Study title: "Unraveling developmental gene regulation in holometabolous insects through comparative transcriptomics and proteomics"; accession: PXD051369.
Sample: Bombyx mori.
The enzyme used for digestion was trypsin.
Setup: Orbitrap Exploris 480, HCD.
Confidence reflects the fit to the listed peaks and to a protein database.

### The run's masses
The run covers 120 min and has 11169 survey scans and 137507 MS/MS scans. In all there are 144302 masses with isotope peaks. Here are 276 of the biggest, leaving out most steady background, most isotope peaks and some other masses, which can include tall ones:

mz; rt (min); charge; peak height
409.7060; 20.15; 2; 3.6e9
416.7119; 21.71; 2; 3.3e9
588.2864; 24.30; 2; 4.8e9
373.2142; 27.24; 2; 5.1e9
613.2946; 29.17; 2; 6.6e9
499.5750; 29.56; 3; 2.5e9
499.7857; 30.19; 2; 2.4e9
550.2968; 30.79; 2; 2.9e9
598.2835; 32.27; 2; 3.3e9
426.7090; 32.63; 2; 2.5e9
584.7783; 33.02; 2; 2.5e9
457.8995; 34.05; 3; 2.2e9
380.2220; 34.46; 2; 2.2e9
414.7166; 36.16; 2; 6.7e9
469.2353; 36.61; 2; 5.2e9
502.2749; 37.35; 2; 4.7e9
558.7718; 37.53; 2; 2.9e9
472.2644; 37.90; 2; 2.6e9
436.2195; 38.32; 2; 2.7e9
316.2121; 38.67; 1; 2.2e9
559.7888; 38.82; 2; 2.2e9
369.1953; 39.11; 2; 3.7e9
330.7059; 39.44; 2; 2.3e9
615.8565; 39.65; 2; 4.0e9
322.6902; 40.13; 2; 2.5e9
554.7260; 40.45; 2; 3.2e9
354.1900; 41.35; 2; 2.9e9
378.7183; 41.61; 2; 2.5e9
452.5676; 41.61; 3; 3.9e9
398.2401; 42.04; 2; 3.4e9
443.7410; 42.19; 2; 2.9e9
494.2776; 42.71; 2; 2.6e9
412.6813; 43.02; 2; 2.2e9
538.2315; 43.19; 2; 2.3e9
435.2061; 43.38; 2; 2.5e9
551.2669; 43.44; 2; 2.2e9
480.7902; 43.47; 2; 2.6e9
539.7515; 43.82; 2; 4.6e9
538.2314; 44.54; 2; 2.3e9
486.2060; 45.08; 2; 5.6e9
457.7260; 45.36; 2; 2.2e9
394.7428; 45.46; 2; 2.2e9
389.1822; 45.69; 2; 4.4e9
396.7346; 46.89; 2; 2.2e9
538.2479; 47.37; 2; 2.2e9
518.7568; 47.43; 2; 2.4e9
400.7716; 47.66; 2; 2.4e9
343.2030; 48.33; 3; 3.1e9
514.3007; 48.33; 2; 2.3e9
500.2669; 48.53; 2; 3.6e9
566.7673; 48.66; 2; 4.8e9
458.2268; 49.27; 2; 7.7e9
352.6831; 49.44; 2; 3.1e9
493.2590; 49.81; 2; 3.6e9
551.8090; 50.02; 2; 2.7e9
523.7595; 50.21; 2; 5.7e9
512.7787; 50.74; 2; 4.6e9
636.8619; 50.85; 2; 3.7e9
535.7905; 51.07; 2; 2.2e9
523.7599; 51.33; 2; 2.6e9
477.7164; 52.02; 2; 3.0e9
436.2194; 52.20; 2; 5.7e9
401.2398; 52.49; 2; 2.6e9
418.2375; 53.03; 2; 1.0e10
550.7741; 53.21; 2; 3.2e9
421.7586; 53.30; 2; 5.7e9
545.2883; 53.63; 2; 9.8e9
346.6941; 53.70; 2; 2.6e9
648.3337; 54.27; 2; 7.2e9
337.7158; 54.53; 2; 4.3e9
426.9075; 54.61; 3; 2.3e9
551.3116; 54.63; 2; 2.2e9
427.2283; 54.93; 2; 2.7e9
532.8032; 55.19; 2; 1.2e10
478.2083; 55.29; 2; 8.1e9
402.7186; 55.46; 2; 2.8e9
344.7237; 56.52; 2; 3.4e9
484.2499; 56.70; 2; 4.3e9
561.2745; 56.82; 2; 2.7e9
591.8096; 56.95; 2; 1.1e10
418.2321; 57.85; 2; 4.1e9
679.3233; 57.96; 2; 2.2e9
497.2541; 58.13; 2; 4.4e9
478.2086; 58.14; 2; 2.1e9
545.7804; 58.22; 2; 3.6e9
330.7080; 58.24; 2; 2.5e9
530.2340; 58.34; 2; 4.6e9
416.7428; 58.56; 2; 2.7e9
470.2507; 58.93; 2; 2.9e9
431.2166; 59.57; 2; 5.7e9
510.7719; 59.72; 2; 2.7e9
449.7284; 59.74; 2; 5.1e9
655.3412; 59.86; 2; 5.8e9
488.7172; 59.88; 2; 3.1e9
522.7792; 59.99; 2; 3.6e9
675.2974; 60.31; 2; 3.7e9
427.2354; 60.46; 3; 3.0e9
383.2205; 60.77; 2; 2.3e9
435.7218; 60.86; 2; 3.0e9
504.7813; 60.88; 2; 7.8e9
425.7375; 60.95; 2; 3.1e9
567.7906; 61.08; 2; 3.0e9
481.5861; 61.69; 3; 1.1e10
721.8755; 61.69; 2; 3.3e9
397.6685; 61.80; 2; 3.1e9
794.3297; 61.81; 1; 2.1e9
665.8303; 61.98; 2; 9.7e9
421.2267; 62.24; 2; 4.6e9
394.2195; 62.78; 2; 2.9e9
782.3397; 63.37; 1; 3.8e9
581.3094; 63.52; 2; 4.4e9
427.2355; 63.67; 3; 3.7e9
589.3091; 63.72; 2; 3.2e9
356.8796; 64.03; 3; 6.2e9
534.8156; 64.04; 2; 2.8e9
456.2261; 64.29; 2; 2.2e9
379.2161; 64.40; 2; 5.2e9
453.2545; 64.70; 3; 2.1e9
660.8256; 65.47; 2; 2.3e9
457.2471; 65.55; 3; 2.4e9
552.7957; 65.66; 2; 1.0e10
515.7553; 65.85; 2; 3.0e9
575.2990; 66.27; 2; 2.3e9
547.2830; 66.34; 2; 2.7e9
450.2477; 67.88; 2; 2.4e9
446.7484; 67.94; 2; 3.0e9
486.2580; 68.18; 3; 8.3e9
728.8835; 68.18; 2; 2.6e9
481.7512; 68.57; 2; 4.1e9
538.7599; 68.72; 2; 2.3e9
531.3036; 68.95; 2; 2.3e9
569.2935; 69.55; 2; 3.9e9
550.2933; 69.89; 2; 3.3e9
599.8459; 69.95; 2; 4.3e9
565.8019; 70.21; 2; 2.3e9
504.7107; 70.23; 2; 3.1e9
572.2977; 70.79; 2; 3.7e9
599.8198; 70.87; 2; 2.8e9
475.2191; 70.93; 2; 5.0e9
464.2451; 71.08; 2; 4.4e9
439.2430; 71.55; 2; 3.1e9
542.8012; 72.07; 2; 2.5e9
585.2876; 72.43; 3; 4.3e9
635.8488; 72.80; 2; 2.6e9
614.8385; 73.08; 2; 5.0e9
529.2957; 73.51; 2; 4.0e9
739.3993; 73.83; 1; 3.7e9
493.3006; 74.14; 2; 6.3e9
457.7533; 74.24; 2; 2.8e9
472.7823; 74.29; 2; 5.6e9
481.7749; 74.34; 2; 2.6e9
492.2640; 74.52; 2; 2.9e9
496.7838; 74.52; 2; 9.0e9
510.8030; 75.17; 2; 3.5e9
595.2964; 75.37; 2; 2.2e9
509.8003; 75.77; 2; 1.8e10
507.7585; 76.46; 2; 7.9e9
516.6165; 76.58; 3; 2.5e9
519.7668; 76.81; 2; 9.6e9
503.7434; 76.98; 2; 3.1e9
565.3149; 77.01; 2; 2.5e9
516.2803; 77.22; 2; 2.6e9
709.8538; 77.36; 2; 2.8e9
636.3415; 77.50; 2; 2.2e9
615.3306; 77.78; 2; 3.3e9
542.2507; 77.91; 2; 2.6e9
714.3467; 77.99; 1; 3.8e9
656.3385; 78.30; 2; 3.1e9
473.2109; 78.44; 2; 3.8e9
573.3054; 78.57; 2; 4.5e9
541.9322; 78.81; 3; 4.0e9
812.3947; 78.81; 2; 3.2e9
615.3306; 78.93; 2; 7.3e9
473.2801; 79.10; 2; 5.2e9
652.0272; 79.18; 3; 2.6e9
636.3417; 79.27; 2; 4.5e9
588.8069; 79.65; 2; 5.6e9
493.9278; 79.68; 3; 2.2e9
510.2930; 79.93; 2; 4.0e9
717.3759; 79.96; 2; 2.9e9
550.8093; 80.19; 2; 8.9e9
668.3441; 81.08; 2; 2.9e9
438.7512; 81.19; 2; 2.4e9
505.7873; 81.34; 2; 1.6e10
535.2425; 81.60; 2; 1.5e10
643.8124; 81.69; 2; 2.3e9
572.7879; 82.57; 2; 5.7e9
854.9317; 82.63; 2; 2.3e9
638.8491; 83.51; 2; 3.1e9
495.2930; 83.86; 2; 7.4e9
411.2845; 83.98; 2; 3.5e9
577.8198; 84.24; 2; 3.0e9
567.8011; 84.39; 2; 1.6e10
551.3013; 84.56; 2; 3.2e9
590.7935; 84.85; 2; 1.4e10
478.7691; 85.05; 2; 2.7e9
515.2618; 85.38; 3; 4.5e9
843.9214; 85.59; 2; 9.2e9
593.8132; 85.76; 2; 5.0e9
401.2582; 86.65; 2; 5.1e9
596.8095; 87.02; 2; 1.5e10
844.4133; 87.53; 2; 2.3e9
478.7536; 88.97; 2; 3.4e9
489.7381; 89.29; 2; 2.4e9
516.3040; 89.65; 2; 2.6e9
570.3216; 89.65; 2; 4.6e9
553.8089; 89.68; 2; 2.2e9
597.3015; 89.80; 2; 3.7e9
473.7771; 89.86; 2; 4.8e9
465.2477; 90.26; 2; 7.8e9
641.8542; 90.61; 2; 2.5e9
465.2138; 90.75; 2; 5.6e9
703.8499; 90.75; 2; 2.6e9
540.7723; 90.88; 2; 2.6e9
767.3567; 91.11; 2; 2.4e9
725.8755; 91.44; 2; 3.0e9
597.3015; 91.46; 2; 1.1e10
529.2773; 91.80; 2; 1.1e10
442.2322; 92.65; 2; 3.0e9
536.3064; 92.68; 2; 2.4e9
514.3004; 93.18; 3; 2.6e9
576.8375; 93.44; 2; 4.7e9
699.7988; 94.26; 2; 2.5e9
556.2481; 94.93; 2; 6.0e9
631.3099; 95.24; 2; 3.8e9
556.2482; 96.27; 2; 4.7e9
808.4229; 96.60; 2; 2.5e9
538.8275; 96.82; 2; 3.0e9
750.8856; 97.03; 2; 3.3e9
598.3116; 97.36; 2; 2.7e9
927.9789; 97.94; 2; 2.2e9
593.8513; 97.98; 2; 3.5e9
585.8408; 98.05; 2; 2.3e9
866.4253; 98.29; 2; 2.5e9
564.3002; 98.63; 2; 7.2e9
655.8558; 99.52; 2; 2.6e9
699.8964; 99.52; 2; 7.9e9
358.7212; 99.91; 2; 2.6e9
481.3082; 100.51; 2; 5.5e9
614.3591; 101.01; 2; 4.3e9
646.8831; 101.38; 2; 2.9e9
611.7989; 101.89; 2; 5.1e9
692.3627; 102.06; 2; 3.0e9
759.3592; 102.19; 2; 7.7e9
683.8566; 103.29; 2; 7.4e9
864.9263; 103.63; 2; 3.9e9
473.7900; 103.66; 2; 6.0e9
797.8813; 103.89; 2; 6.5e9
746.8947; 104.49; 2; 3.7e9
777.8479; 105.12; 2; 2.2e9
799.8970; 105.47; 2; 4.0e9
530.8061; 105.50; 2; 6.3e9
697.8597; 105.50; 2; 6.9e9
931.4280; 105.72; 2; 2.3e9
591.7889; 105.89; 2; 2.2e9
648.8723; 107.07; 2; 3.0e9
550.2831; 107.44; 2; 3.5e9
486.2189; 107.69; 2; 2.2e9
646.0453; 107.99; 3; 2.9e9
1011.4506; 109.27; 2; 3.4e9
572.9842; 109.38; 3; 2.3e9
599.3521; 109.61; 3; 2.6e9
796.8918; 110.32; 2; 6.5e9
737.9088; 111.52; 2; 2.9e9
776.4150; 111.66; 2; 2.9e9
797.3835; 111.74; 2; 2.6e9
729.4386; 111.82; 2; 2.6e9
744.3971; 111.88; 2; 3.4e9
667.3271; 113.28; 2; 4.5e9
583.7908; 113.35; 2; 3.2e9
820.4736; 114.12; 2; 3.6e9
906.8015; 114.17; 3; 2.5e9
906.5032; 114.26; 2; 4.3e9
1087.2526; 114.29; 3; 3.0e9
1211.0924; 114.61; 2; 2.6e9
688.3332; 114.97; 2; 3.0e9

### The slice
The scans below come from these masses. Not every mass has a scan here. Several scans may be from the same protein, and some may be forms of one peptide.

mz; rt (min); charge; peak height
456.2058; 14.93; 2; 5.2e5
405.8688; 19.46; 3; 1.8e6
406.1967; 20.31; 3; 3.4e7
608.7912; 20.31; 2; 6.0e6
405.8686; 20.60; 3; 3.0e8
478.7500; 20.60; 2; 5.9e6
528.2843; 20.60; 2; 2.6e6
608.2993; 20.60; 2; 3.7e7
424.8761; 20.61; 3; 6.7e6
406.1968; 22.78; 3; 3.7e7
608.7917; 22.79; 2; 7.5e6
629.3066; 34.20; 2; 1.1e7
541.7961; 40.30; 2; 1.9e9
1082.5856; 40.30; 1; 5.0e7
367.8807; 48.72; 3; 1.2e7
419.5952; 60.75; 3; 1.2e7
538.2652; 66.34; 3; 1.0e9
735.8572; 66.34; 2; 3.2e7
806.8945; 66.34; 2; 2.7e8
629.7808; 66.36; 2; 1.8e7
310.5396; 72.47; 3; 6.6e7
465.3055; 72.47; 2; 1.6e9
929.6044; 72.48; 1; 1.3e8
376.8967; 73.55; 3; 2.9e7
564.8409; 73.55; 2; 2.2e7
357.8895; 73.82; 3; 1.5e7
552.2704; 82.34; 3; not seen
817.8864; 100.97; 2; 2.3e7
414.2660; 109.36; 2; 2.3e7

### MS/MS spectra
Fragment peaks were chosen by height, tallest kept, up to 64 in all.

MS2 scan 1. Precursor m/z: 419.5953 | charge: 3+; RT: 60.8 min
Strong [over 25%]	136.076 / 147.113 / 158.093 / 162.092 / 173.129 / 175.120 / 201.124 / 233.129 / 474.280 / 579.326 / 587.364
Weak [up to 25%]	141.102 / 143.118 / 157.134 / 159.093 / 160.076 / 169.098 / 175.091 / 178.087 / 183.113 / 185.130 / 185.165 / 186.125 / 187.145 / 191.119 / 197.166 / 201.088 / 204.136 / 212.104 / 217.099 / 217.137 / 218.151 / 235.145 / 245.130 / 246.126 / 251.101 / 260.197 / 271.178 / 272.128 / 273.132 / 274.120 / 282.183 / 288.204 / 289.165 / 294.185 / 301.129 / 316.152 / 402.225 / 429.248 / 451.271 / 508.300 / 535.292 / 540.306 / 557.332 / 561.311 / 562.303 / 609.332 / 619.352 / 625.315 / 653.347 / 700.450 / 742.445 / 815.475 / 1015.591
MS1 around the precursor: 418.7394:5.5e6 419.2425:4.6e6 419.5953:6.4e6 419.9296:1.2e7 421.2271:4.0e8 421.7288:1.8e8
Candidate: KISLDILK(cam)NR [fairly confident, 90%]
Source protein: Apolipophorins (A0A8R2AHC4)
Peak labels: 158.093 (y1-NH3); 175.120 (y1); 289.165 (y2); 294.185 (y4^2+); 316.152 (int SLD); 474.280 (y3); 508.300 (y8^2+); 540.306 (b5-NH3); 557.332 (b5); 587.364 (y4); 700.450 (y5); 815.475 (y6); 1015.591 (y8)

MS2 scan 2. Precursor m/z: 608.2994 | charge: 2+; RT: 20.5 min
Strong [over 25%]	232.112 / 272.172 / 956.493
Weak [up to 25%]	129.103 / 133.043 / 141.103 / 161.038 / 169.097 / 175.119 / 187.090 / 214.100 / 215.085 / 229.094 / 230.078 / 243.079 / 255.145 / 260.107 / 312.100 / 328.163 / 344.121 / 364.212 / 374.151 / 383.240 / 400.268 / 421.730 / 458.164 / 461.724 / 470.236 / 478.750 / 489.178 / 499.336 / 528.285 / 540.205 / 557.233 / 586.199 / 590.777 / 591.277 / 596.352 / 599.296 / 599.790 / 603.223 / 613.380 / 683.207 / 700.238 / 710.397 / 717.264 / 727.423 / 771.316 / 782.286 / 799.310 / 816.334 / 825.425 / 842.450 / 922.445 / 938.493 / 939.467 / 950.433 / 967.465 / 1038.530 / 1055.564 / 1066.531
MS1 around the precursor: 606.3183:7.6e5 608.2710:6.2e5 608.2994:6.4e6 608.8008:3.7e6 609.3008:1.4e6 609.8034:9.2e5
Candidate: C(cam)VNDNNVKPR [confident, 99%]
Source protein: Apolipophorins (A0A8R2AHC4)
Peak labels: 133.043 (a1); 175.119 (y1); 229.094 (int NN); 230.078 (int ND); 232.112 (a2); 255.145 (y2-NH3); 260.107 (b2); 272.172 (y2); 328.163 (int NNV); 344.121 (int NDN); 364.212 (y6^2+); 374.151 (b3); 383.240 (y3-NH3); 400.268 (y3); 421.730 (y7^2+); 458.164 (int NDNN); 470.236 (y8-NH3^2+); 478.750 (y8^2+); 489.178 (b4); 499.336 (y4); 528.285 (y9^2+); 586.199 (b5-NH3); 596.352 (y5-NH3); 599.296 (parent-H2O^2+); 599.790 (parent-NH3^2+); 603.223 (b5); 613.380 (y5); 700.238 (b6-NH3); 710.397 (y6-NH3); 717.264 (b6); 727.423 (y6); 799.310 (b7-NH3); 816.334 (b7); 825.425 (y7-NH3); 842.450 (y7); 939.467 (y8-NH3); 956.493 (y8); 1038.530 (y9-NH3); 1055.564 (y9)

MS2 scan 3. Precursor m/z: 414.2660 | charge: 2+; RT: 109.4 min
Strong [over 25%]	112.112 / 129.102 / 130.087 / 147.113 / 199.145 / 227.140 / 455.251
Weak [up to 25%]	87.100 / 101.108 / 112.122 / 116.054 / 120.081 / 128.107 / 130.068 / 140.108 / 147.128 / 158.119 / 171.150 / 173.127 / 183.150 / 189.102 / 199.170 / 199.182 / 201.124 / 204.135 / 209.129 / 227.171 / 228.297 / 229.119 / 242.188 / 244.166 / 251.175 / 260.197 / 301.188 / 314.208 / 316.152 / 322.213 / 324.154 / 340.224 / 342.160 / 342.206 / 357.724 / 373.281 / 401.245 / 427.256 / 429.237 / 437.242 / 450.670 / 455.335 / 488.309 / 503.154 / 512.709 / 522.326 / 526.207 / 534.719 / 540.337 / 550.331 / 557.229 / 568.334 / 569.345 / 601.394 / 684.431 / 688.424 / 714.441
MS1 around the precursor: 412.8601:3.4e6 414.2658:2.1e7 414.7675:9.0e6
Candidate: (+26)-ISLDILK [fairly confident, 85%]
Source protein: Apolipophorins (A0A8R2AHC4)
Peak labels: 101.108 (K immonium); 112.112 (a1); 129.102 (y1-H2O); 130.087 (y1-NH3); 140.108 (b1); 147.113 (y1); 173.127 (int SL-CO); 199.145 (a2); 201.124 (int SL); 209.129 (b2-H2O); 227.140 (b2); 229.119 (int LD); 242.188 (y2-H2O); 260.197 (y2); 316.152 (int SLD); 322.213 (b3-H2O); 340.224 (b3); 342.206 (int LDI); 373.281 (y3); 427.256 (a4); 429.237 (int SLDI); 437.242 (b4-H2O); 455.251 (b4); 488.309 (y4); 540.337 (a5); 568.334 (b5); 601.394 (y5); 688.424 (y6)

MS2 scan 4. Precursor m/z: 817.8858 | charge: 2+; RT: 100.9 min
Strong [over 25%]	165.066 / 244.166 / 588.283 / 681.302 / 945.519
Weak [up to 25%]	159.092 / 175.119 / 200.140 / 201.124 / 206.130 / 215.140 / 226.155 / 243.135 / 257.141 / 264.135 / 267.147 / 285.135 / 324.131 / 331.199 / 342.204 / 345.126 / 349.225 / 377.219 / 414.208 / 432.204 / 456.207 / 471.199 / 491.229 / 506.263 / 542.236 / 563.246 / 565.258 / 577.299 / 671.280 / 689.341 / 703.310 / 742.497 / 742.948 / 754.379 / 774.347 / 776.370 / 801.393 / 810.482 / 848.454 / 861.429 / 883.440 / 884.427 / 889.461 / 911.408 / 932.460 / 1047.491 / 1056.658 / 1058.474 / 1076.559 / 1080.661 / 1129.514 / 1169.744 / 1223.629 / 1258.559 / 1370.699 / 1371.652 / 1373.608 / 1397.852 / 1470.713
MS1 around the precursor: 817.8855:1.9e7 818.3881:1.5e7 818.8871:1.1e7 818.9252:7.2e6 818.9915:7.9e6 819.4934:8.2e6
Candidate: unassigned

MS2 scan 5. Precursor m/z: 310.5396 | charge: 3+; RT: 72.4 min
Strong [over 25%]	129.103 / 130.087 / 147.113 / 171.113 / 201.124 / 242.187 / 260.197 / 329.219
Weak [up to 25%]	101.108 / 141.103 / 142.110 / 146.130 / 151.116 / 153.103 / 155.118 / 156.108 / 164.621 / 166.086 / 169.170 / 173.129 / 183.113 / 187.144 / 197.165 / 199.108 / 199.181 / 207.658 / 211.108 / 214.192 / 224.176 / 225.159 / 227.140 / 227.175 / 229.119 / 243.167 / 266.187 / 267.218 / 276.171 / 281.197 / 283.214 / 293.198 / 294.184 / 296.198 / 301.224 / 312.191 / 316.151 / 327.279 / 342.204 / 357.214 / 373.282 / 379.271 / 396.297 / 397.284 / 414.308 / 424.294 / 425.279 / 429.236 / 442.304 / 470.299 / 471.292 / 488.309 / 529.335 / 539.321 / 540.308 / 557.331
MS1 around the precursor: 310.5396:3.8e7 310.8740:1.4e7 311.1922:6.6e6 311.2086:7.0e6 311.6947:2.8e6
Against scan 1, the neutral mass is about 327.17 Da lighter. Recurring here: scan 1's b5. Moved by the same mass: scan 1's y3 to 147.113 (y1 here), y4 to 260.197 (y2 here), y5 to 373.282 (y3 here), y6 to 488.309 (y4 here).
Candidate: KISLDILK [fairly confident, 90%]; alternatively KLSLDLLK [doubtful, 5%]
I/L variants: identical fragment masses.
Source protein: Apolipophorins (A0A8R2AHC4)
Peak labels, taking the likeliest candidate: 101.108 (a1); 129.103 (y1-H2O); 130.087 (y1-NH3); 147.113 (y1); 156.108 (b3-H2O^2+); 173.129 (int IS-CO); 183.113 (int IS-H2O); 187.144 (y3^2+); 199.181 (int IL-CO); 201.124 (int IS); 214.192 (a2); 224.176 (b2-H2O); 225.159 (b2-NH3); 227.175 (int IL); 229.119 (int LD); 242.187 (b2); 260.197 (y2); 301.224 (a3); 312.191 (b3-NH3); 316.151 (int SLD); 329.219 (b3); 342.204 (int LDI); 373.282 (y3); 414.308 (a4); 424.294 (b4-H2O); 425.279 (b4-NH3); 429.236 (int ISLD); 442.304 (b4); 470.299 (y4-H2O); 488.309 (y4); 529.335 (a5); 539.321 (b5-H2O); 540.308 (b5-NH3); 557.331 (b5)

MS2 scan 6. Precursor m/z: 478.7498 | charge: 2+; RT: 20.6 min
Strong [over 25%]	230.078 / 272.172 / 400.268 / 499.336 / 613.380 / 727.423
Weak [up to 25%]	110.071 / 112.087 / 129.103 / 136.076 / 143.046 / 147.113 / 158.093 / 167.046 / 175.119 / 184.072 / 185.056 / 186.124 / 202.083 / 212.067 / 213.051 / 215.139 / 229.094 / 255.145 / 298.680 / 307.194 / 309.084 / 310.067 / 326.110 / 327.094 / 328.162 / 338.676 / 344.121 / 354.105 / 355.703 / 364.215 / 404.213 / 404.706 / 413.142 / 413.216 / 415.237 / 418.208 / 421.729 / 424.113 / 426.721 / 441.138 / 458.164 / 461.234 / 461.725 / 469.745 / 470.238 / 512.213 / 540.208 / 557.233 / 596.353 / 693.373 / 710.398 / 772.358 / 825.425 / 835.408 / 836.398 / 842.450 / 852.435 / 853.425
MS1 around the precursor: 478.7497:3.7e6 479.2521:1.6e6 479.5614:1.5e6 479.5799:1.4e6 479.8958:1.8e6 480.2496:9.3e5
Compared with scan 2, this peptide measures about 259.10 Da lighter. The two peak together, so the shorter may have broken off the longer in the ion source. The peaks in common include scan 2's y2, y3, y4, y5, y6, y6^2+, y7 and y7^2+. Moved by the same mass: that scan's b4 to 230.078 (b2 here), b5 to 344.121 (b3 here), b6 to 458.164 (b4 here), b7 to 557.233 (b5 here).
Candidate: NDNNVKPR [confident, 99%]
Source protein: Apolipophorins (A0A8R2AHC4)
Peak labels: 112.087 (R-NH3 immonium); 158.093 (y1-NH3); 175.119 (y1); 202.083 (a2); 212.067 (b2-H2O); 213.051 (b2-NH3); 229.094 (int NN); 230.078 (b2); 255.145 (y2-NH3); 272.172 (y2); 298.680 (y5-NH3^2+); 307.194 (y5^2+); 326.110 (b3-H2O); 327.094 (b3-NH3); 328.162 (int NNV); 344.121 (b3); 355.703 (y6-NH3^2+); 364.215 (y6^2+); 400.268 (y3); 413.216 (y7-NH3^2+); 421.729 (y7^2+); 441.138 (b4-NH3); 458.164 (b4); 469.745 (parent-H2O^2+); 470.238 (parent-NH3^2+); 499.336 (y4); 540.208 (b5-NH3); 557.233 (b5); 596.353 (y5-NH3); 613.380 (y5); 710.398 (y6-NH3); 727.423 (y6); 825.425 (y7-NH3); 842.450 (y7)

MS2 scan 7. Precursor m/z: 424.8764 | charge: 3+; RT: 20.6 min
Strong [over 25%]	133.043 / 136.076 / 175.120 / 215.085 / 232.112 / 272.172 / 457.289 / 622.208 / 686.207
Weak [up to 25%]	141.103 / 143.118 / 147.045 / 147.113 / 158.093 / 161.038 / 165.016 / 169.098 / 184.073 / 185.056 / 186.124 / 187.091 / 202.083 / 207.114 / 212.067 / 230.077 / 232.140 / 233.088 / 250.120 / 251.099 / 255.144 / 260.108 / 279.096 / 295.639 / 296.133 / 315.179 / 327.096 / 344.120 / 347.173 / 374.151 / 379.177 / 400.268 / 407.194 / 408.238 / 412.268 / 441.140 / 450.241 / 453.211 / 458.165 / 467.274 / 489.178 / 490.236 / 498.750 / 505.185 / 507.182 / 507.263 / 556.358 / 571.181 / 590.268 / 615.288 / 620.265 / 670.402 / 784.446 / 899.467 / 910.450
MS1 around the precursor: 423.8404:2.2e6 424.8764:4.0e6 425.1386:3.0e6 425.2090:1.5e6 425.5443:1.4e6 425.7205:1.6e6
Compared with scan 2, the neutral mass is about 57.02 Da heavier. The peaks in common include scan 2's b2, b3, b4, y1 and y2. Moved by the same mass: that scan's y3 to 457.289, y4 to 556.358, y5 to 670.402, y6 to 784.446, y7 to 899.467.
Candidate: C(cam)VNDNNVK(cam)PR [leaning, 75%]
Source protein: Apolipophorins (A0A8R2AHC4), if the peptide is right
Peak labels: 133.043 (a1); 158.093 (y1-NH3); 175.120 (y1); 202.083 (int ND-CO); 230.077 (int ND); 232.112 (a2); 255.144 (y2-NH3); 260.108 (b2); 272.172 (y2); 344.120 (int NDN); 374.151 (b3); 450.241 (y7^2+); 457.289 (y3); 458.165 (int NDNN); 489.178 (b4); 498.750 (y8-NH3^2+); 507.263 (y8^2+); 556.358 (y4); 670.402 (y5); 784.446 (y6); 899.467 (y7)

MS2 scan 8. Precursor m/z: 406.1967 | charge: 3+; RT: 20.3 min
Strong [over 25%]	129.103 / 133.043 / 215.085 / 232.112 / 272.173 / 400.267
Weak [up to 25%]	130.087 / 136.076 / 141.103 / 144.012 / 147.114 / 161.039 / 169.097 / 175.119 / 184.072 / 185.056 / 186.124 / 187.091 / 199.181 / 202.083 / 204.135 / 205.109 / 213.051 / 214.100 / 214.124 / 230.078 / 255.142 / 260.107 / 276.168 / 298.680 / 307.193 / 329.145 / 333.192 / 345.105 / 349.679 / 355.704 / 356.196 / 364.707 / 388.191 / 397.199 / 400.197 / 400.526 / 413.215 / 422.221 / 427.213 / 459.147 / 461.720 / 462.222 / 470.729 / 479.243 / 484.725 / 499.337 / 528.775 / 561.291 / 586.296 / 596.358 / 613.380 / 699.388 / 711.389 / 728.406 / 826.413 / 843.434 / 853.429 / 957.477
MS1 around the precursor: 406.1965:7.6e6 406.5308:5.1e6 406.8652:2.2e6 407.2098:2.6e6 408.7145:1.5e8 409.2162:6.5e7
Relative to scan 2, the neutral mass is about 0.98 Da heavier. Recurring here: that scan's b2, y1, y2, y3, y4 and y5. Shifted by that mass, divided by the ion's charge: scan 2's y6 to 728.406, y6^2+ to 364.707, y7 to 843.434, y7^2+ to 422.221, y8 to 957.477.
Candidate: C(cam)VNDN(deam)NVKPR [confident, 99%]
Source protein: Apolipophorins (A0A8R2AHC4)
Peak labels: 133.043 (a1); 175.119 (y1); 202.083 (int ND-CO); 230.078 (int ND); 232.112 (a2); 260.107 (b2); 272.173 (y2); 298.680 (y5-NH3^2+); 307.193 (y5^2+); 329.145 (int VND); 345.105 (int NDN(deam)); 356.196 (y6-NH3^2+); 364.707 (y6^2+); 400.197 (parent-H2O^3+); 400.267 (y3); 400.526 (parent-NH3^3+); 413.215 (y7-H2O^2+); 422.221 (y7^2+); 459.147 (int NDN(deam)N); 470.729 (y8-NH3^2+); 479.243 (y8^2+); 499.337 (y4); 528.775 (y9^2+); 596.358 (y5-NH3); 613.380 (y5); 728.406 (y6); 826.413 (y7-NH3); 843.434 (y7); 957.477 (y8)

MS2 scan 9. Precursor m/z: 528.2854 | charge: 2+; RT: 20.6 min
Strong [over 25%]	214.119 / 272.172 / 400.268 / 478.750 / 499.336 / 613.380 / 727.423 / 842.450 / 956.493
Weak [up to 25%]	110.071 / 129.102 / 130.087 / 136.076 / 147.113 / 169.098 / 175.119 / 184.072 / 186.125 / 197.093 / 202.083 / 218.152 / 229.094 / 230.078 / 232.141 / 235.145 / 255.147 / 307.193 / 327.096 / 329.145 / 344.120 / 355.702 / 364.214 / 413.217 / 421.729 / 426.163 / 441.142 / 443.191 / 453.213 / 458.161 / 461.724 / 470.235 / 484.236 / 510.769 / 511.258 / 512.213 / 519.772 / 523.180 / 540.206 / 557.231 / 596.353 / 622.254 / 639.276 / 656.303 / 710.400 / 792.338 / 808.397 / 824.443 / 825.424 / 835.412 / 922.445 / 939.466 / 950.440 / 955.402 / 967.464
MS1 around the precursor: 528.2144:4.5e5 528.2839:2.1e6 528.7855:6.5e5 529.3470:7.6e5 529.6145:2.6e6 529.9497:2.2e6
Compared with scan 6, this peptide measures about 99.07 Da heavier. The two peak together, so the shorter may have broken off the longer in the ion source. Recurring here: scan 6's y3, y4, y5, y5^2+, y6, y6^2+, y7 and y7^2+. Moved by the same mass: scan 6's b2 to 329.145 (b3 here), b3 to 443.191 (b4 here), b4 to 557.231 (b5 here), b5 to 656.303 (b6 here).
Candidate: VNDNNVKPR [confident, 99%]
Source protein: Apolipophorins (A0A8R2AHC4)
Peak labels: 175.119 (y1); 186.125 (a2); 197.093 (b2-NH3); 202.083 (int ND-CO); 214.119 (b2); 229.094 (int NN); 230.078 (int ND); 255.147 (y2-NH3); 272.172 (y2); 307.193 (y5^2+); 329.145 (b3); 344.120 (int NDN); 355.702 (y6-NH3^2+); 364.214 (y6^2+); 400.268 (y3); 413.217 (y7-NH3^2+); 421.729 (y7^2+); 426.163 (b4-NH3); 443.191 (b4); 458.161 (int NDNN); 470.235 (y8-NH3^2+); 478.750 (y8^2+); 499.336 (y4); 519.772 (parent-NH3^2+); 540.206 (b5-NH3); 557.231 (b5); 596.353 (y5-NH3); 613.380 (y5); 639.276 (b6-NH3); 656.303 (b6); 710.400 (y6-NH3); 727.423 (y6); 824.443 (y7-H2O); 825.424 (y7-NH3); 842.450 (y7); 939.466 (y8-NH3); 956.493 (y8)

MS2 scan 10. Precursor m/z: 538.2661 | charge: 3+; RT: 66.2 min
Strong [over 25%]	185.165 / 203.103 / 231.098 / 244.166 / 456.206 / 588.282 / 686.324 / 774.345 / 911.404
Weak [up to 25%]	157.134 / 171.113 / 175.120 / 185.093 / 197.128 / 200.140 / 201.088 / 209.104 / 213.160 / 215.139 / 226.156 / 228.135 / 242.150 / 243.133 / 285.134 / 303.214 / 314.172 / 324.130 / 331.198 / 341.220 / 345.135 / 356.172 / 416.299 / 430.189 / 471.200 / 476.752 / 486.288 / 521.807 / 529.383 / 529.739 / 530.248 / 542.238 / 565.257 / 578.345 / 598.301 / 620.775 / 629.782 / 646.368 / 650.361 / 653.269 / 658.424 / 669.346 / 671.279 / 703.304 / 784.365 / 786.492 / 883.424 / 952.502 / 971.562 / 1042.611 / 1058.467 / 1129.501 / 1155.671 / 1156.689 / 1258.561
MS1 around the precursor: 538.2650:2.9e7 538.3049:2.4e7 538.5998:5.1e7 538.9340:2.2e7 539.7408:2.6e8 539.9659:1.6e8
Candidate: AAVLEAFHADPC(cam)SPK [confident, 99%]
Source protein: Apolipophorins (A0A8R2AHC4)
Peak labels: 171.113 (int AV); 185.093 (int SP); 185.165 (int VL-CO); 201.088 (int EA); 209.104 (int HA); 213.160 (int VL); 215.139 (int LE-CO); 226.156 (y2-H2O); 242.150 (b3); 243.133 (int LE); 244.166 (y2); 285.134 (int FH); 314.172 (y3-NH3); 324.130 (int HAD); 331.198 (y3); 356.172 (int AFH); 456.206 (y8^2+); 471.200 (int FHAD); 529.739 (y9^2+); 565.257 (y10^2+); 588.282 (y5); 620.775 (y11-H2O^2+); 629.782 (y11^2+); 686.324 (y12^2+); 703.304 (y6); 774.345 (y7); 911.404 (y8); 1058.467 (y9); 1129.501 (y10); 1258.561 (y11)
Probably co-isolated: TENILAGQQELIKR (3+, m/z 538.31): 175.120 (y1); 231.098 (b2); 303.214 (y2); 416.299 (y3); 529.383 (y4); 658.424 (y5); 971.562 (y8)

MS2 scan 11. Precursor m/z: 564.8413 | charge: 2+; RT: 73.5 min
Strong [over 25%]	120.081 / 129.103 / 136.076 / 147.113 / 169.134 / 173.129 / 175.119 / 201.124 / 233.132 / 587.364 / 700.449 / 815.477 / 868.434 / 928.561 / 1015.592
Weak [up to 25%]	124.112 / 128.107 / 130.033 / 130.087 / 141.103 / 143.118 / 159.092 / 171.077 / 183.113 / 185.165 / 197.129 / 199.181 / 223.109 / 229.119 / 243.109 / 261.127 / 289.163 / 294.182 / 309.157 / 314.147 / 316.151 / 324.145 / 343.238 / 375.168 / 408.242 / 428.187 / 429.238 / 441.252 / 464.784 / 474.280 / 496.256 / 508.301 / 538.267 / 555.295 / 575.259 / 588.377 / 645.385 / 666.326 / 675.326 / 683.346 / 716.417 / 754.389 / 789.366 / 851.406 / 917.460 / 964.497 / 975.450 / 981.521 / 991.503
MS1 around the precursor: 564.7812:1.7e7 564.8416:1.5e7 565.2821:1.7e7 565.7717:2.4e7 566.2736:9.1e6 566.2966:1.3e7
Compared with scan 1, the neutral mass is about 128.10 Da lighter. The peaks in common include that scan's y2, y3, y4, y4^2+, y5, y6, y8 and y8^2+. Shifted by that mass: scan 1's b5 to 429.238 (b4 here).
Candidate: ISLDILK(cam)NR [fairly confident, 90%]
Source protein: Apolipophorins (A0A8R2AHC4)
Peak labels: 173.129 (a2); 175.119 (y1); 183.113 (b2-H2O); 201.124 (b2); 289.163 (y2); 294.182 (y4^2+); 316.151 (int SLD); 408.242 (y6^2+); 429.238 (b4); 464.784 (y7^2+); 474.280 (y3); 508.301 (y8^2+); 587.364 (y4); 700.449 (y5); 815.477 (y6); 928.561 (y7); 1015.592 (y8)

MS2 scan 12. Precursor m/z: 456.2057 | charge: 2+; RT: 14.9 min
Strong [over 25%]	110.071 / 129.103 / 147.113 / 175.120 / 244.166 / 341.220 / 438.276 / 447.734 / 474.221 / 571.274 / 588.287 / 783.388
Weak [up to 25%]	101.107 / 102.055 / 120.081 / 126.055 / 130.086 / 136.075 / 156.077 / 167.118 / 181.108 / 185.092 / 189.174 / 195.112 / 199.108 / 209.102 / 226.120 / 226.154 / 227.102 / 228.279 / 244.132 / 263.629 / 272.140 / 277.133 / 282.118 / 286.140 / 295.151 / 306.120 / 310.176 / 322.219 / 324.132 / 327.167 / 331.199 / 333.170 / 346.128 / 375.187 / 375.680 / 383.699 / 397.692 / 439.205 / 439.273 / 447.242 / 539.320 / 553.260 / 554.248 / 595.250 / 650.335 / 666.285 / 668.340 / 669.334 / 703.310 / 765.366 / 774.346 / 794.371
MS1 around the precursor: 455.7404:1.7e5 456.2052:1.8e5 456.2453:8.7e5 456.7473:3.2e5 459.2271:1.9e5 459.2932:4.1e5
Compared with scan 10, this peptide measures about 701.38 Da lighter. Shared peaks include that scan's y2, y3, y5, y6 and y7.
Candidate: HADPC(cam)SPK [confident, 99%]
Source protein: Apolipophorins (A0A8R2AHC4)
Peak labels: 101.107 (K immonium); 110.071 (H immonium); 129.103 (y1-H2O); 130.086 (y1-NH3); 147.113 (y1); 181.108 (a2); 209.102 (b2); 226.154 (y2-H2O); 244.166 (y2); 306.120 (b3-H2O); 324.132 (b3); 331.199 (y3); 588.287 (y5); 703.310 (y6); 774.346 (y7)

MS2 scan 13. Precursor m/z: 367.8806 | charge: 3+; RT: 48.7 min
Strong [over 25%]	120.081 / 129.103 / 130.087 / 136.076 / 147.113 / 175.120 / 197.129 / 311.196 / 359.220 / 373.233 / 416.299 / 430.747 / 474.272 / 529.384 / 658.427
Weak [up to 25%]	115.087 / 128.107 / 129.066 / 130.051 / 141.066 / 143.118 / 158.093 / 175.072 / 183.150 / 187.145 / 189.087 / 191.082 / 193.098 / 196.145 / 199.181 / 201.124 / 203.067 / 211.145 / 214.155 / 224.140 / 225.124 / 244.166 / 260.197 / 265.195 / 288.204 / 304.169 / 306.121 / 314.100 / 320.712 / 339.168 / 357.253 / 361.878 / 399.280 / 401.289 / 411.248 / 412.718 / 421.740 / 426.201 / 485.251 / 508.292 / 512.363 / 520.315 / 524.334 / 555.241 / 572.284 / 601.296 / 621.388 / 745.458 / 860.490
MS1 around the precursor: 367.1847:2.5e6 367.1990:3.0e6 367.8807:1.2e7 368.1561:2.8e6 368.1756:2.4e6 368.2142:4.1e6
Candidate: QLDSEIRIK [confident, 99%]
Source protein: Apolipophorins (A0A8R2AHC4)
Peak labels: 129.103 (y1-H2O); 130.087 (y1-NH3); 147.113 (y1); 214.155 (a2); 224.140 (b2-H2O); 225.124 (b2-NH3); 260.197 (y2); 265.195 (y4^2+); 320.712 (y5-H2O^2+); 339.168 (b3-H2O); 361.878 (parent-H2O^3+); 373.233 (y6^2+); 412.718 (b7-H2O^2+); 416.299 (y3); 421.740 (y7-H2O^2+); 426.201 (b4-H2O); 430.747 (y7^2+); 529.384 (y4); 555.241 (b5-H2O); 658.427 (y5); 745.458 (y6); 860.490 (y7)

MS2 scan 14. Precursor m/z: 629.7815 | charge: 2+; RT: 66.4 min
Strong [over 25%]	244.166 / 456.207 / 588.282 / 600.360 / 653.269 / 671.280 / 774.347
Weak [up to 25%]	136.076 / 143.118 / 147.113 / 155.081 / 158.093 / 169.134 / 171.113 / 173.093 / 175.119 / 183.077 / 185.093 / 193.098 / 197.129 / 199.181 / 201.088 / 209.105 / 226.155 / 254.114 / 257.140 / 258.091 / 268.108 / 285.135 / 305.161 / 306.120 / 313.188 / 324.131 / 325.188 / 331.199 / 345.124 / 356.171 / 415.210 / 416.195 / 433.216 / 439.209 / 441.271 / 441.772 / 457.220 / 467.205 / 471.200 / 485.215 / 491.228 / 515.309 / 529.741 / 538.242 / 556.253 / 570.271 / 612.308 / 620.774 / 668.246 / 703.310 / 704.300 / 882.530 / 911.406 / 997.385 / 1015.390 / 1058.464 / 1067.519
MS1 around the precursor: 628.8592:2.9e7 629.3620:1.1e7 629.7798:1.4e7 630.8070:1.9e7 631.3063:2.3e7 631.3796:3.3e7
Against scan 12, this peptide measures about 347.15 Da heavier. Recurring here: that scan's y1, y2, y3, y5, y6 and y7. Moved by the same mass: that scan's b2 to 556.253 (b5 here), b3 to 671.280 (b6 here).
Candidate: EAFHADPC(cam)SPK [confident, 99%]
Source protein: Apolipophorins (A0A8R2AHC4)
Peak labels: 147.113 (y1); 173.093 (a2); 183.077 (b2-H2O); 185.093 (int SP); 201.088 (b2); 209.105 (int HA); 226.155 (y2-H2O); 244.166 (y2); 257.140 (int FH-CO); 258.091 (int PC(cam)); 285.135 (int FH); 313.188 (y3-H2O); 324.131 (int HAD); 331.199 (y3); 345.124 (int PC(cam)S); 356.171 (int AFH); 456.207 (y8^2+); 457.220 (a4); 467.205 (b4-H2O); 471.200 (int FHAD); 485.215 (b4); 491.228 (y4); 529.741 (y9^2+); 538.242 (b5-H2O); 556.253 (b5); 570.271 (y5-H2O); 588.282 (y5); 620.774 (parent-H2O^2+); 653.269 (b6-H2O); 671.280 (b6); 703.310 (y6); 774.347 (y7); 911.406 (y8); 997.385 (b9-H2O); 1015.390 (b9)

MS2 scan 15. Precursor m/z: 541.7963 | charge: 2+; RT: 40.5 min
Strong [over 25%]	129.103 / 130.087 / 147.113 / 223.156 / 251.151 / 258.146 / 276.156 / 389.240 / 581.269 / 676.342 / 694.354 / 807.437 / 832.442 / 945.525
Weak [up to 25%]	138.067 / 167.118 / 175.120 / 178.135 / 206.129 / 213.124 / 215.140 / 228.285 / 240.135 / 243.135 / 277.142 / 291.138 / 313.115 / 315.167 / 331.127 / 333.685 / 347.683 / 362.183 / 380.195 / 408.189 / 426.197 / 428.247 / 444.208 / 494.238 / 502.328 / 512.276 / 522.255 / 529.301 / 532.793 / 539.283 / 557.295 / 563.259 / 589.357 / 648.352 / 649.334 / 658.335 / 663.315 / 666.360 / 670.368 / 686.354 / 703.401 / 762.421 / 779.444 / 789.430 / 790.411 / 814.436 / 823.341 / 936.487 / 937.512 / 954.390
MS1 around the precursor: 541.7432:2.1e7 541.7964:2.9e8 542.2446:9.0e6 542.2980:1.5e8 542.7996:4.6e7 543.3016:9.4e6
Candidate: HLENSLIEK [confident, 99%]
Source protein: Apolipophorins (A0A8R2AHC4)
Peak labels: 129.103 (y1-H2O); 130.087 (y1-NH3); 147.113 (y1); 215.140 (int LE-CO); 223.156 (a2); 243.135 (int LE); 251.151 (b2); 258.146 (y2-H2O); 276.156 (y2); 291.138 (b5^2+); 313.115 (int ENS-H2O); 315.167 (int NSL); 331.127 (int ENS); 347.683 (b6^2+); 362.183 (b3-H2O); 380.195 (b3); 389.240 (y3); 444.208 (int LENS); 494.238 (b4); 502.328 (y4); 532.793 (parent-H2O^2+); 563.259 (b5-H2O); 581.269 (b5); 589.357 (y5); 666.360 (a6); 676.342 (b6-H2O); 694.354 (b6); 703.401 (y6); 779.444 (a7); 789.430 (b7-H2O); 790.411 (b7-NH3); 807.437 (b7); 814.436 (y7-H2O); 832.442 (y7); 936.487 (b8); 945.525 (y8)

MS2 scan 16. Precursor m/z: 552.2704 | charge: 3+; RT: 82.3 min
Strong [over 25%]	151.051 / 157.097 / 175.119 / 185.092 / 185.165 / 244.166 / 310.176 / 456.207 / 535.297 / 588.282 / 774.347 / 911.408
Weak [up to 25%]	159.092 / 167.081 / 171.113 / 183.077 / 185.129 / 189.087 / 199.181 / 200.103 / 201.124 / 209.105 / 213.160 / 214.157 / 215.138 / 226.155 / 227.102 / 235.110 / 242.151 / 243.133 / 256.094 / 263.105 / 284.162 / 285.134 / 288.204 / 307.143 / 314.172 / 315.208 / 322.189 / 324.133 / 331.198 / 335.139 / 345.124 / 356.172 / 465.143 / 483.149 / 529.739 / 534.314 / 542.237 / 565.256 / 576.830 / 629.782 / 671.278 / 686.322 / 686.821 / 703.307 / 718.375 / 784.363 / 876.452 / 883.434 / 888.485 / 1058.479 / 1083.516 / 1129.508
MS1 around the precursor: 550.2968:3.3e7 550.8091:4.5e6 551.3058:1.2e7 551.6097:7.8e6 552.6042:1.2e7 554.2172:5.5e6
Relative to scan 10, this peptide measures about 42.01 Da heavier. Recurring here: that scan's y8, y8^2+, y9, y9^2+, y10, y10^2+, y11^2+ and y12^2+. Moved by the same mass: scan 10's b3 to 284.162.
Candidate: (ac)-AAVLEAFHADPC(cam)SPK [fairly confident, 85%]
Source protein: Apolipophorins (A0A8R2AHC4)
Peak labels: 157.097 (a2); 167.081 (b2-H2O); 171.113 (int AV); 185.092 (b2); 185.165 (int VL-CO); 209.105 (int HA); 213.160 (int VL); 215.138 (int LE-CO); 226.155 (y2-H2O); 243.133 (int LE); 244.166 (y2); 284.162 (b3); 285.134 (int FH); 314.172 (y3-NH3); 324.133 (int HAD); 331.198 (y3); 345.124 (int PC(cam)S); 356.172 (int AFH); 456.207 (y8^2+); 529.739 (y9^2+); 565.256 (y10^2+); 588.282 (y5); 629.782 (y11^2+); 686.322 (y12^2+); 686.821 (y12^2+ isotope); 703.307 (y6); 774.347 (y7); 911.408 (y8); 1058.479 (y9); 1129.508 (y10)

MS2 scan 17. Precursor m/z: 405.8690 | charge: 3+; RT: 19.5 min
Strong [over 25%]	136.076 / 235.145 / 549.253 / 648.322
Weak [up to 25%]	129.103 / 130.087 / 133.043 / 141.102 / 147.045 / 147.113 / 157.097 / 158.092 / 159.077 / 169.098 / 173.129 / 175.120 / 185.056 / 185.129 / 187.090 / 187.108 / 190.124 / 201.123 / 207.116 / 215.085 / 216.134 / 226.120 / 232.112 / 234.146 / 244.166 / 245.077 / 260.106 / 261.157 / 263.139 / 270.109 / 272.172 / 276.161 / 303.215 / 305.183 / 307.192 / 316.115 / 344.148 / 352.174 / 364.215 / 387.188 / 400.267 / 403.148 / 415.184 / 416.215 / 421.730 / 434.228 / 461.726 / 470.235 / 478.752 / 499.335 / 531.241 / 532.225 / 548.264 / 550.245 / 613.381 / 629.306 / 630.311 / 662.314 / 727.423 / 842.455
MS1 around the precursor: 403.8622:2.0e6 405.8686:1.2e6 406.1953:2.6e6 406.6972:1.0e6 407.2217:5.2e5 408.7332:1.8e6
The same neutral mass as scan 2, at another charge. The peaks in common include that scan's y3, y4, y5, y6, y6^2+, y7, y7^2+ and y8^2+.
Candidate: C(cam)VNDNNVKPR [confident, 99%]
Source protein: Apolipophorins (A0A8R2AHC4)
Peak labels: 133.043 (a1); 158.092 (y1-NH3); 175.120 (y1); 232.112 (a2); 260.106 (b2); 272.172 (y2); 307.192 (y5^2+); 364.215 (y6^2+); 400.267 (y3); 421.730 (y7^2+); 470.235 (y8-NH3^2+); 478.752 (y8^2+); 499.335 (y4); 613.381 (y5); 727.423 (y6); 842.455 (y7)

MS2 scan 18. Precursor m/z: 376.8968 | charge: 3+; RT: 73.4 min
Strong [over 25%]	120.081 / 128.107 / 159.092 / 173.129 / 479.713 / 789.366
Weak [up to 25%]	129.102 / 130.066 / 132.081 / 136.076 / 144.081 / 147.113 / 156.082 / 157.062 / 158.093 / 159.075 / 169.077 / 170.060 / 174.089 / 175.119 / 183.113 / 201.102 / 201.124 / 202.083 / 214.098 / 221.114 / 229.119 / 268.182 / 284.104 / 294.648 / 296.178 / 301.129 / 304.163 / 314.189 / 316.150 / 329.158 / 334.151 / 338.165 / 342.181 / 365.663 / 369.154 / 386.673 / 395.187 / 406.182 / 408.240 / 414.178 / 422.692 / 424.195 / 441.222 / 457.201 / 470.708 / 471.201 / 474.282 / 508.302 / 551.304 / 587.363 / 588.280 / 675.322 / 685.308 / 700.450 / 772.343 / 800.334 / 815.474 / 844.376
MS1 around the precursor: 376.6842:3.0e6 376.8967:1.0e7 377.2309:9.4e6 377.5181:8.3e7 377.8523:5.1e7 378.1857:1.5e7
The same neutral mass as scan 11, at another charge and at about the same time. The peaks in common include scan 11's b2, y1, y3, y4, y5, y6, y6^2+ and y8^2+.
Candidate: ISLDILK(cam)NR [tentative, 60%]
Source protein: Apolipophorins (A0A8R2AHC4), if the peptide is right
Peak labels: 158.093 (y1-NH3); 173.129 (a2); 175.119 (y1); 183.113 (b2-H2O); 201.124 (b2); 408.240 (y6^2+); 474.282 (y3); 508.302 (y8^2+); 587.363 (y4); 700.450 (y5); 815.474 (y6)

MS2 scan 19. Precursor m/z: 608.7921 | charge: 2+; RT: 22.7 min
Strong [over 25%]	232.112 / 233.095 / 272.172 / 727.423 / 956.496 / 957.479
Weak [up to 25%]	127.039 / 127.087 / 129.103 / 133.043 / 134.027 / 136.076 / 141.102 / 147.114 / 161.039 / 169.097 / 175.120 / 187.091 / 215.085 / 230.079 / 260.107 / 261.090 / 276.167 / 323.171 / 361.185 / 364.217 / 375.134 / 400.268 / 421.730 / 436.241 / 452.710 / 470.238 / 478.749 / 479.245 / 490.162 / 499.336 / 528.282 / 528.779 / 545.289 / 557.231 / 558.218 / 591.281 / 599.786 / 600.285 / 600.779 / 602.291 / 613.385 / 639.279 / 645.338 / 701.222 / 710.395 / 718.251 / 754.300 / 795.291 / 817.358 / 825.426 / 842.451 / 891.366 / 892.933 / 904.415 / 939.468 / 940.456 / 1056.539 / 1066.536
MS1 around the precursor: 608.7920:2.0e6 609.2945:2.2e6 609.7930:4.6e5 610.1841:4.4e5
The same neutral mass as scan 8, at another charge, but 2 min later. A modification may sit on another residue here, which would move the fragments between the two sites. Shared peaks include that scan's y1, y2, y3, y4, y5, y8, y8^2+ and y9^2+.
Candidate: C(cam)VN(deam)DNNVKPR [confident, 99%]
Source protein: Apolipophorins (A0A8R2AHC4)
Peak labels: 133.043 (a1); 175.120 (y1); 230.079 (int DN); 232.112 (a2); 260.107 (b2); 272.172 (y2); 364.217 (y6^2+); 375.134 (b3); 400.268 (y3); 421.730 (y7^2+); 470.238 (y8-H2O^2+); 479.245 (y8^2+); 490.162 (b4); 499.336 (y4); 528.779 (y9^2+); 599.786 (parent-H2O^2+); 600.285 (parent-NH3^2+); 613.385 (y5); 701.222 (b6-NH3); 710.395 (y6-NH3); 718.251 (b6); 727.423 (y6); 825.426 (y7-NH3); 842.451 (y7); 939.468 (y8-H2O); 940.456 (y8-NH3); 957.479 (y8); 1056.539 (y9)

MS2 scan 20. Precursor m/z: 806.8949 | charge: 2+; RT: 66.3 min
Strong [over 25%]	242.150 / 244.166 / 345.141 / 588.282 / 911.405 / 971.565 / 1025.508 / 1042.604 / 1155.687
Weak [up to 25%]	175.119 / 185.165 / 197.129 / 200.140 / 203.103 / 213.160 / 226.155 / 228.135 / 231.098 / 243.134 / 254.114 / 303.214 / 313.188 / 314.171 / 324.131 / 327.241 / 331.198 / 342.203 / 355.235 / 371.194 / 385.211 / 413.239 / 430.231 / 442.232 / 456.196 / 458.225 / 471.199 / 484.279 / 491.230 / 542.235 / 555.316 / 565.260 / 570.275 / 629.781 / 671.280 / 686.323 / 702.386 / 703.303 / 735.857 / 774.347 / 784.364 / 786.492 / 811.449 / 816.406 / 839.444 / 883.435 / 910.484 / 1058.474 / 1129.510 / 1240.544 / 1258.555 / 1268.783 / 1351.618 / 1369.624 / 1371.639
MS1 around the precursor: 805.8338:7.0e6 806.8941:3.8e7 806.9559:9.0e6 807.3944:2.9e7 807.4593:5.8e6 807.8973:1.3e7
The same neutral mass as scan 10, at another charge and at about the same time. Shared peaks include scan 10's y7, y8, y9, y10, y10^2+, y11, y11^2+ and y12^2+.
Candidate: AAVLEAFHADPC(cam)SPK [confident, 99%]
Source protein: Apolipophorins (A0A8R2AHC4)
Peak labels: 185.165 (int VL-CO); 213.160 (int VL); 226.155 (y2-H2O); 242.150 (b3); 243.134 (int LE); 244.166 (y2); 313.188 (y3-H2O); 314.171 (y3-NH3); 324.131 (int HAD); 327.241 (a4); 331.198 (y3); 342.203 (int VLE); 355.235 (b4); 413.239 (int AVLE); 471.199 (int FHAD); 484.279 (b5); 491.230 (y4); 555.316 (b6); 565.260 (y10^2+); 570.275 (y5-H2O); 588.282 (y5); 629.781 (y11^2+); 686.323 (y12^2+); 702.386 (b7); 703.303 (y6); 735.857 (y13^2+); 774.347 (y7); 811.449 (a8); 839.444 (b8); 910.484 (b9); 911.405 (y8); 1025.508 (b10); 1058.474 (y9); 1129.510 (y10); 1240.544 (y11-H2O); 1258.555 (y11); 1351.618 (b13-H2O); 1369.624 (b13); 1371.639 (y12)
Probably co-isolated: TENILAGQQELIKR (2+, m/z 806.96): 175.119 (y1); 231.098 (b2); 303.214 (y2); 345.141 (b3); 458.225 (b4); 971.565 (y8); 1042.604 (y9); 1155.687 (y10)

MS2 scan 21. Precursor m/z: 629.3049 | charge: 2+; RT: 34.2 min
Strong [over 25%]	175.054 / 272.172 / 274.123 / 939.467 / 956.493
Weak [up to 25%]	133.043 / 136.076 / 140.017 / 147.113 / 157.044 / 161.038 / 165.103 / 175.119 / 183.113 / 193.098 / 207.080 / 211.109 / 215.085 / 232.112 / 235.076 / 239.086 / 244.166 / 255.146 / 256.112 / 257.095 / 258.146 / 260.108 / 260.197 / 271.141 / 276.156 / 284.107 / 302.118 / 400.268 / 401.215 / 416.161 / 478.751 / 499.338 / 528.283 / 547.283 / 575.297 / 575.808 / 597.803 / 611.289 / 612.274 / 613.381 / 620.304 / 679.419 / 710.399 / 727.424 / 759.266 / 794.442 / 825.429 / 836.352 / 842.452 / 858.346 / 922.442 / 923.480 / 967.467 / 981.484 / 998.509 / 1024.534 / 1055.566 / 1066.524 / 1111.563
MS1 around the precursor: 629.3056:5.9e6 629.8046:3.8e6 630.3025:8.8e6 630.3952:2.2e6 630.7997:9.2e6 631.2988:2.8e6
Relative to scan 17, this peptide measures about 42.01 Da heavier. Shared peaks include scan 17's y1, y2, y3, y4, y5, y6, y7 and y8^2+. Shifted by that mass: that scan's b2 to 302.118.
Candidate: (ac)-C(cam)VNDNNVKPR [fairly confident, 90%]
Source protein: Apolipophorins (A0A8R2AHC4)
Peak labels: 133.043 (C(cam) immonium); 175.054 (a1); 175.119 (y1); 255.146 (y2-NH3); 272.172 (y2); 274.123 (a2); 284.107 (b2-H2O); 302.118 (b2); 400.268 (y3); 416.161 (b3); 478.751 (y8^2+); 499.338 (y4); 528.283 (y9^2+); 613.381 (y5); 620.304 (parent-H2O^2+); 710.399 (y6-NH3); 727.424 (y6); 825.429 (y7-NH3); 842.452 (y7); 858.346 (b7); 939.467 (y8-NH3); 956.493 (y8); 1055.566 (y9)

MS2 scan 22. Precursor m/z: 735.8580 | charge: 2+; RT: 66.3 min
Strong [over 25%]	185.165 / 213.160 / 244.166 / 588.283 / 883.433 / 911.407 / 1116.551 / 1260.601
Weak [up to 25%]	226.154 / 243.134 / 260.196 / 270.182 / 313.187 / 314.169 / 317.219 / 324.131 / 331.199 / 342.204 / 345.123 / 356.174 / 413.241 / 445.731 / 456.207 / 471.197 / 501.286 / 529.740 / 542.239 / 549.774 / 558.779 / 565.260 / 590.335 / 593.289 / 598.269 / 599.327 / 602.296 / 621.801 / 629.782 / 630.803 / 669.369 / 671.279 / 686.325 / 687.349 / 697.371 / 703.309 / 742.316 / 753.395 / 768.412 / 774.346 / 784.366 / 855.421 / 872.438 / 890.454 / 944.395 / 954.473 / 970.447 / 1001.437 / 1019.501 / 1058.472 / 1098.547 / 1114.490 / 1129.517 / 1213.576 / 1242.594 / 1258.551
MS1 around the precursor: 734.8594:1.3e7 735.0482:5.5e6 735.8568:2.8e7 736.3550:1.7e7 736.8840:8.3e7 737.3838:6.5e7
Compared with scan 20, this peptide measures about 142.07 Da lighter. The two peak together, so the shorter may have broken off the longer in the ion source. Recurring here: that scan's y7, y8, y9, y10, y10^2+, y11, y11^2+ and y12^2+. Moved by the same mass: that scan's b4 to 213.160 (b2 here), b5 to 342.204 (b3 here), b6 to 413.241 (b4 here), b8 to 697.371 (b6 here), b9 to 768.412 (b7 here).
Candidate: VLEAFHADPC(cam)SPK [confident, 99%]
Source protein: Apolipophorins (A0A8R2AHC4)
Peak labels: 185.165 (a2); 213.160 (b2); 226.154 (y2-H2O); 243.134 (int LE); 244.166 (y2); 313.187 (y3-H2O); 314.169 (y3-NH3); 324.131 (int HAD); 331.199 (y3); 342.204 (b3); 345.123 (int PC(cam)S); 356.174 (int AFH); 413.241 (b4); 456.207 (y8^2+); 471.197 (int FHAD); 529.740 (y9^2+); 565.260 (y10^2+); 588.283 (y5); 629.782 (y11^2+); 669.369 (a6); 686.325 (y12^2+); 697.371 (b6); 703.309 (y6); 768.412 (b7); 774.346 (y7); 883.433 (b8); 911.407 (y8); 1058.472 (y9); 1129.517 (y10); 1258.551 (y11)

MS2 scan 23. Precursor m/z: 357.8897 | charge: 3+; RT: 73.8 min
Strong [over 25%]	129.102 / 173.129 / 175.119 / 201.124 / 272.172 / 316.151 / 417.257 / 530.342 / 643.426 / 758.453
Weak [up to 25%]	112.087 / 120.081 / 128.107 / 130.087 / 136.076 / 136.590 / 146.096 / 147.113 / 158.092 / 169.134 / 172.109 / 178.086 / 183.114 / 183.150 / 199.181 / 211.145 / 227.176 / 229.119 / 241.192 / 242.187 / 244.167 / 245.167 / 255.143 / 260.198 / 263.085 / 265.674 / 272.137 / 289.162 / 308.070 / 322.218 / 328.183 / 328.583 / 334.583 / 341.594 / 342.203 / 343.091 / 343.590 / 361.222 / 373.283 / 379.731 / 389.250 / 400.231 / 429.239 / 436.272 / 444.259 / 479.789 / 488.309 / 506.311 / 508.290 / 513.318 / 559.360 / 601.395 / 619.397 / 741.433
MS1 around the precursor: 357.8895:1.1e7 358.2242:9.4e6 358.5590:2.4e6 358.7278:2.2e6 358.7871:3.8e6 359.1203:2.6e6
Against scan 11, the neutral mass is about 57.02 Da lighter. Recurring here: that scan's b2, b4, y1 and y2. Shifted by that mass, divided by the ion's charge: scan 11's y3 to 417.257, y4 to 530.342, y4^2+ to 265.674, y5 to 643.426, y6 to 758.453.
Candidate: ISLDILKNR [confident, 99%]
Source protein: Apolipophorins (A0A8R2AHC4)
Peak labels: 112.087 (R-NH3 immonium); 158.092 (y1-NH3); 173.129 (a2); 175.119 (y1); 183.114 (b2-H2O); 199.181 (int IL-CO); 201.124 (b2); 227.176 (int IL); 229.119 (int LD); 242.187 (int LK); 265.674 (y4^2+); 272.137 (y2-NH3); 289.162 (y2); 316.151 (int SLD); 322.218 (y5^2+); 342.203 (int LDI); 379.731 (y6^2+); 400.231 (y3-NH3); 417.257 (y3); 429.239 (b4); 436.272 (y7^2+); 479.789 (y8^2+); 513.318 (y4-NH3); 530.342 (y4); 643.426 (y5); 741.433 (y6-NH3); 758.453 (y6)

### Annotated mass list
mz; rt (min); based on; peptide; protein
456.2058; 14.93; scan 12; HADPC(cam)SPK; Apolipophorins (A0A8R2AHC4)
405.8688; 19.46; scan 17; C(cam)VNDNNVKPR; Apolipophorins (A0A8R2AHC4)
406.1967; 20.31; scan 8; C(cam)VNDN(deam)NVKPR; Apolipophorins (A0A8R2AHC4)
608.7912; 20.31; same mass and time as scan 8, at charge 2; C(cam)VNDN(deam)NVKPR; Apolipophorins (A0A8R2AHC4)
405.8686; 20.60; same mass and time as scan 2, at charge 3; C(cam)VNDNNVKPR; Apolipophorins (A0A8R2AHC4)
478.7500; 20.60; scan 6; NDNNVKPR; Apolipophorins (A0A8R2AHC4)
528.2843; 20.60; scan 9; VNDNNVKPR; Apolipophorins (A0A8R2AHC4)
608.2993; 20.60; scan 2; C(cam)VNDNNVKPR; Apolipophorins (A0A8R2AHC4)
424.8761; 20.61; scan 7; C(cam)VNDNNVK(cam)PR (uncertain); Apolipophorins (A0A8R2AHC4), if the peptide is right
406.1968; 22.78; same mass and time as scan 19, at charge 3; C(cam)VN(deam)DNNVKPR; Apolipophorins (A0A8R2AHC4)
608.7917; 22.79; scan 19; C(cam)VN(deam)DNNVKPR; Apolipophorins (A0A8R2AHC4)
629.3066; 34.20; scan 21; (ac)-C(cam)VNDNNVKPR; Apolipophorins (A0A8R2AHC4)
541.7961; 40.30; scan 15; HLENSLIEK; Apolipophorins (A0A8R2AHC4)
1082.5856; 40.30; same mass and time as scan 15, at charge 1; HLENSLIEK; Apolipophorins (A0A8R2AHC4)
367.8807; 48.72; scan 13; QLDSEIRIK; Apolipophorins (A0A8R2AHC4)
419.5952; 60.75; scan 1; KISLDILK(cam)NR; Apolipophorins (A0A8R2AHC4)
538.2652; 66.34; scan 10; AAVLEAFHADPC(cam)SPK; Apolipophorins (A0A8R2AHC4)
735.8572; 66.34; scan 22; VLEAFHADPC(cam)SPK; Apolipophorins (A0A8R2AHC4)
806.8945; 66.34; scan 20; AAVLEAFHADPC(cam)SPK; Apolipophorins (A0A8R2AHC4)
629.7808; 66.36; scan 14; EAFHADPC(cam)SPK; Apolipophorins (A0A8R2AHC4)
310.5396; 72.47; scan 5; KISLDILK; Apolipophorins (A0A8R2AHC4)
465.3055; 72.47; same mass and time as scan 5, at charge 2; KISLDILK; Apolipophorins (A0A8R2AHC4)
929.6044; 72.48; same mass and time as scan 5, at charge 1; KISLDILK; Apolipophorins (A0A8R2AHC4)
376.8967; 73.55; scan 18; ISLDILK(cam)NR (uncertain); Apolipophorins (A0A8R2AHC4), if the peptide is right
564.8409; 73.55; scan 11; ISLDILK(cam)NR; Apolipophorins (A0A8R2AHC4)
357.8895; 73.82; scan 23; ISLDILKNR; Apolipophorins (A0A8R2AHC4)
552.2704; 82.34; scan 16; (ac)-AAVLEAFHADPC(cam)SPK; Apolipophorins (A0A8R2AHC4)
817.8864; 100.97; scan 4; unassigned; -
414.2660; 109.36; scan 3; (+26)-ISLDILK; Apolipophorins (A0A8R2AHC4)

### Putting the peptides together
- Scans 1, 2, 3, 5, 6, 8, 9, 10, 11, 12, 13, 14, 15, 16, 17, 19, 20, 21, 22 and 23: 13 peptides of Apolipophorins (A0A8R2AHC4). These scans cover residues 474-482, 486-495, 498-512 and 515-533 of its 3317 residues. Scans 7 and 18 may belong here too.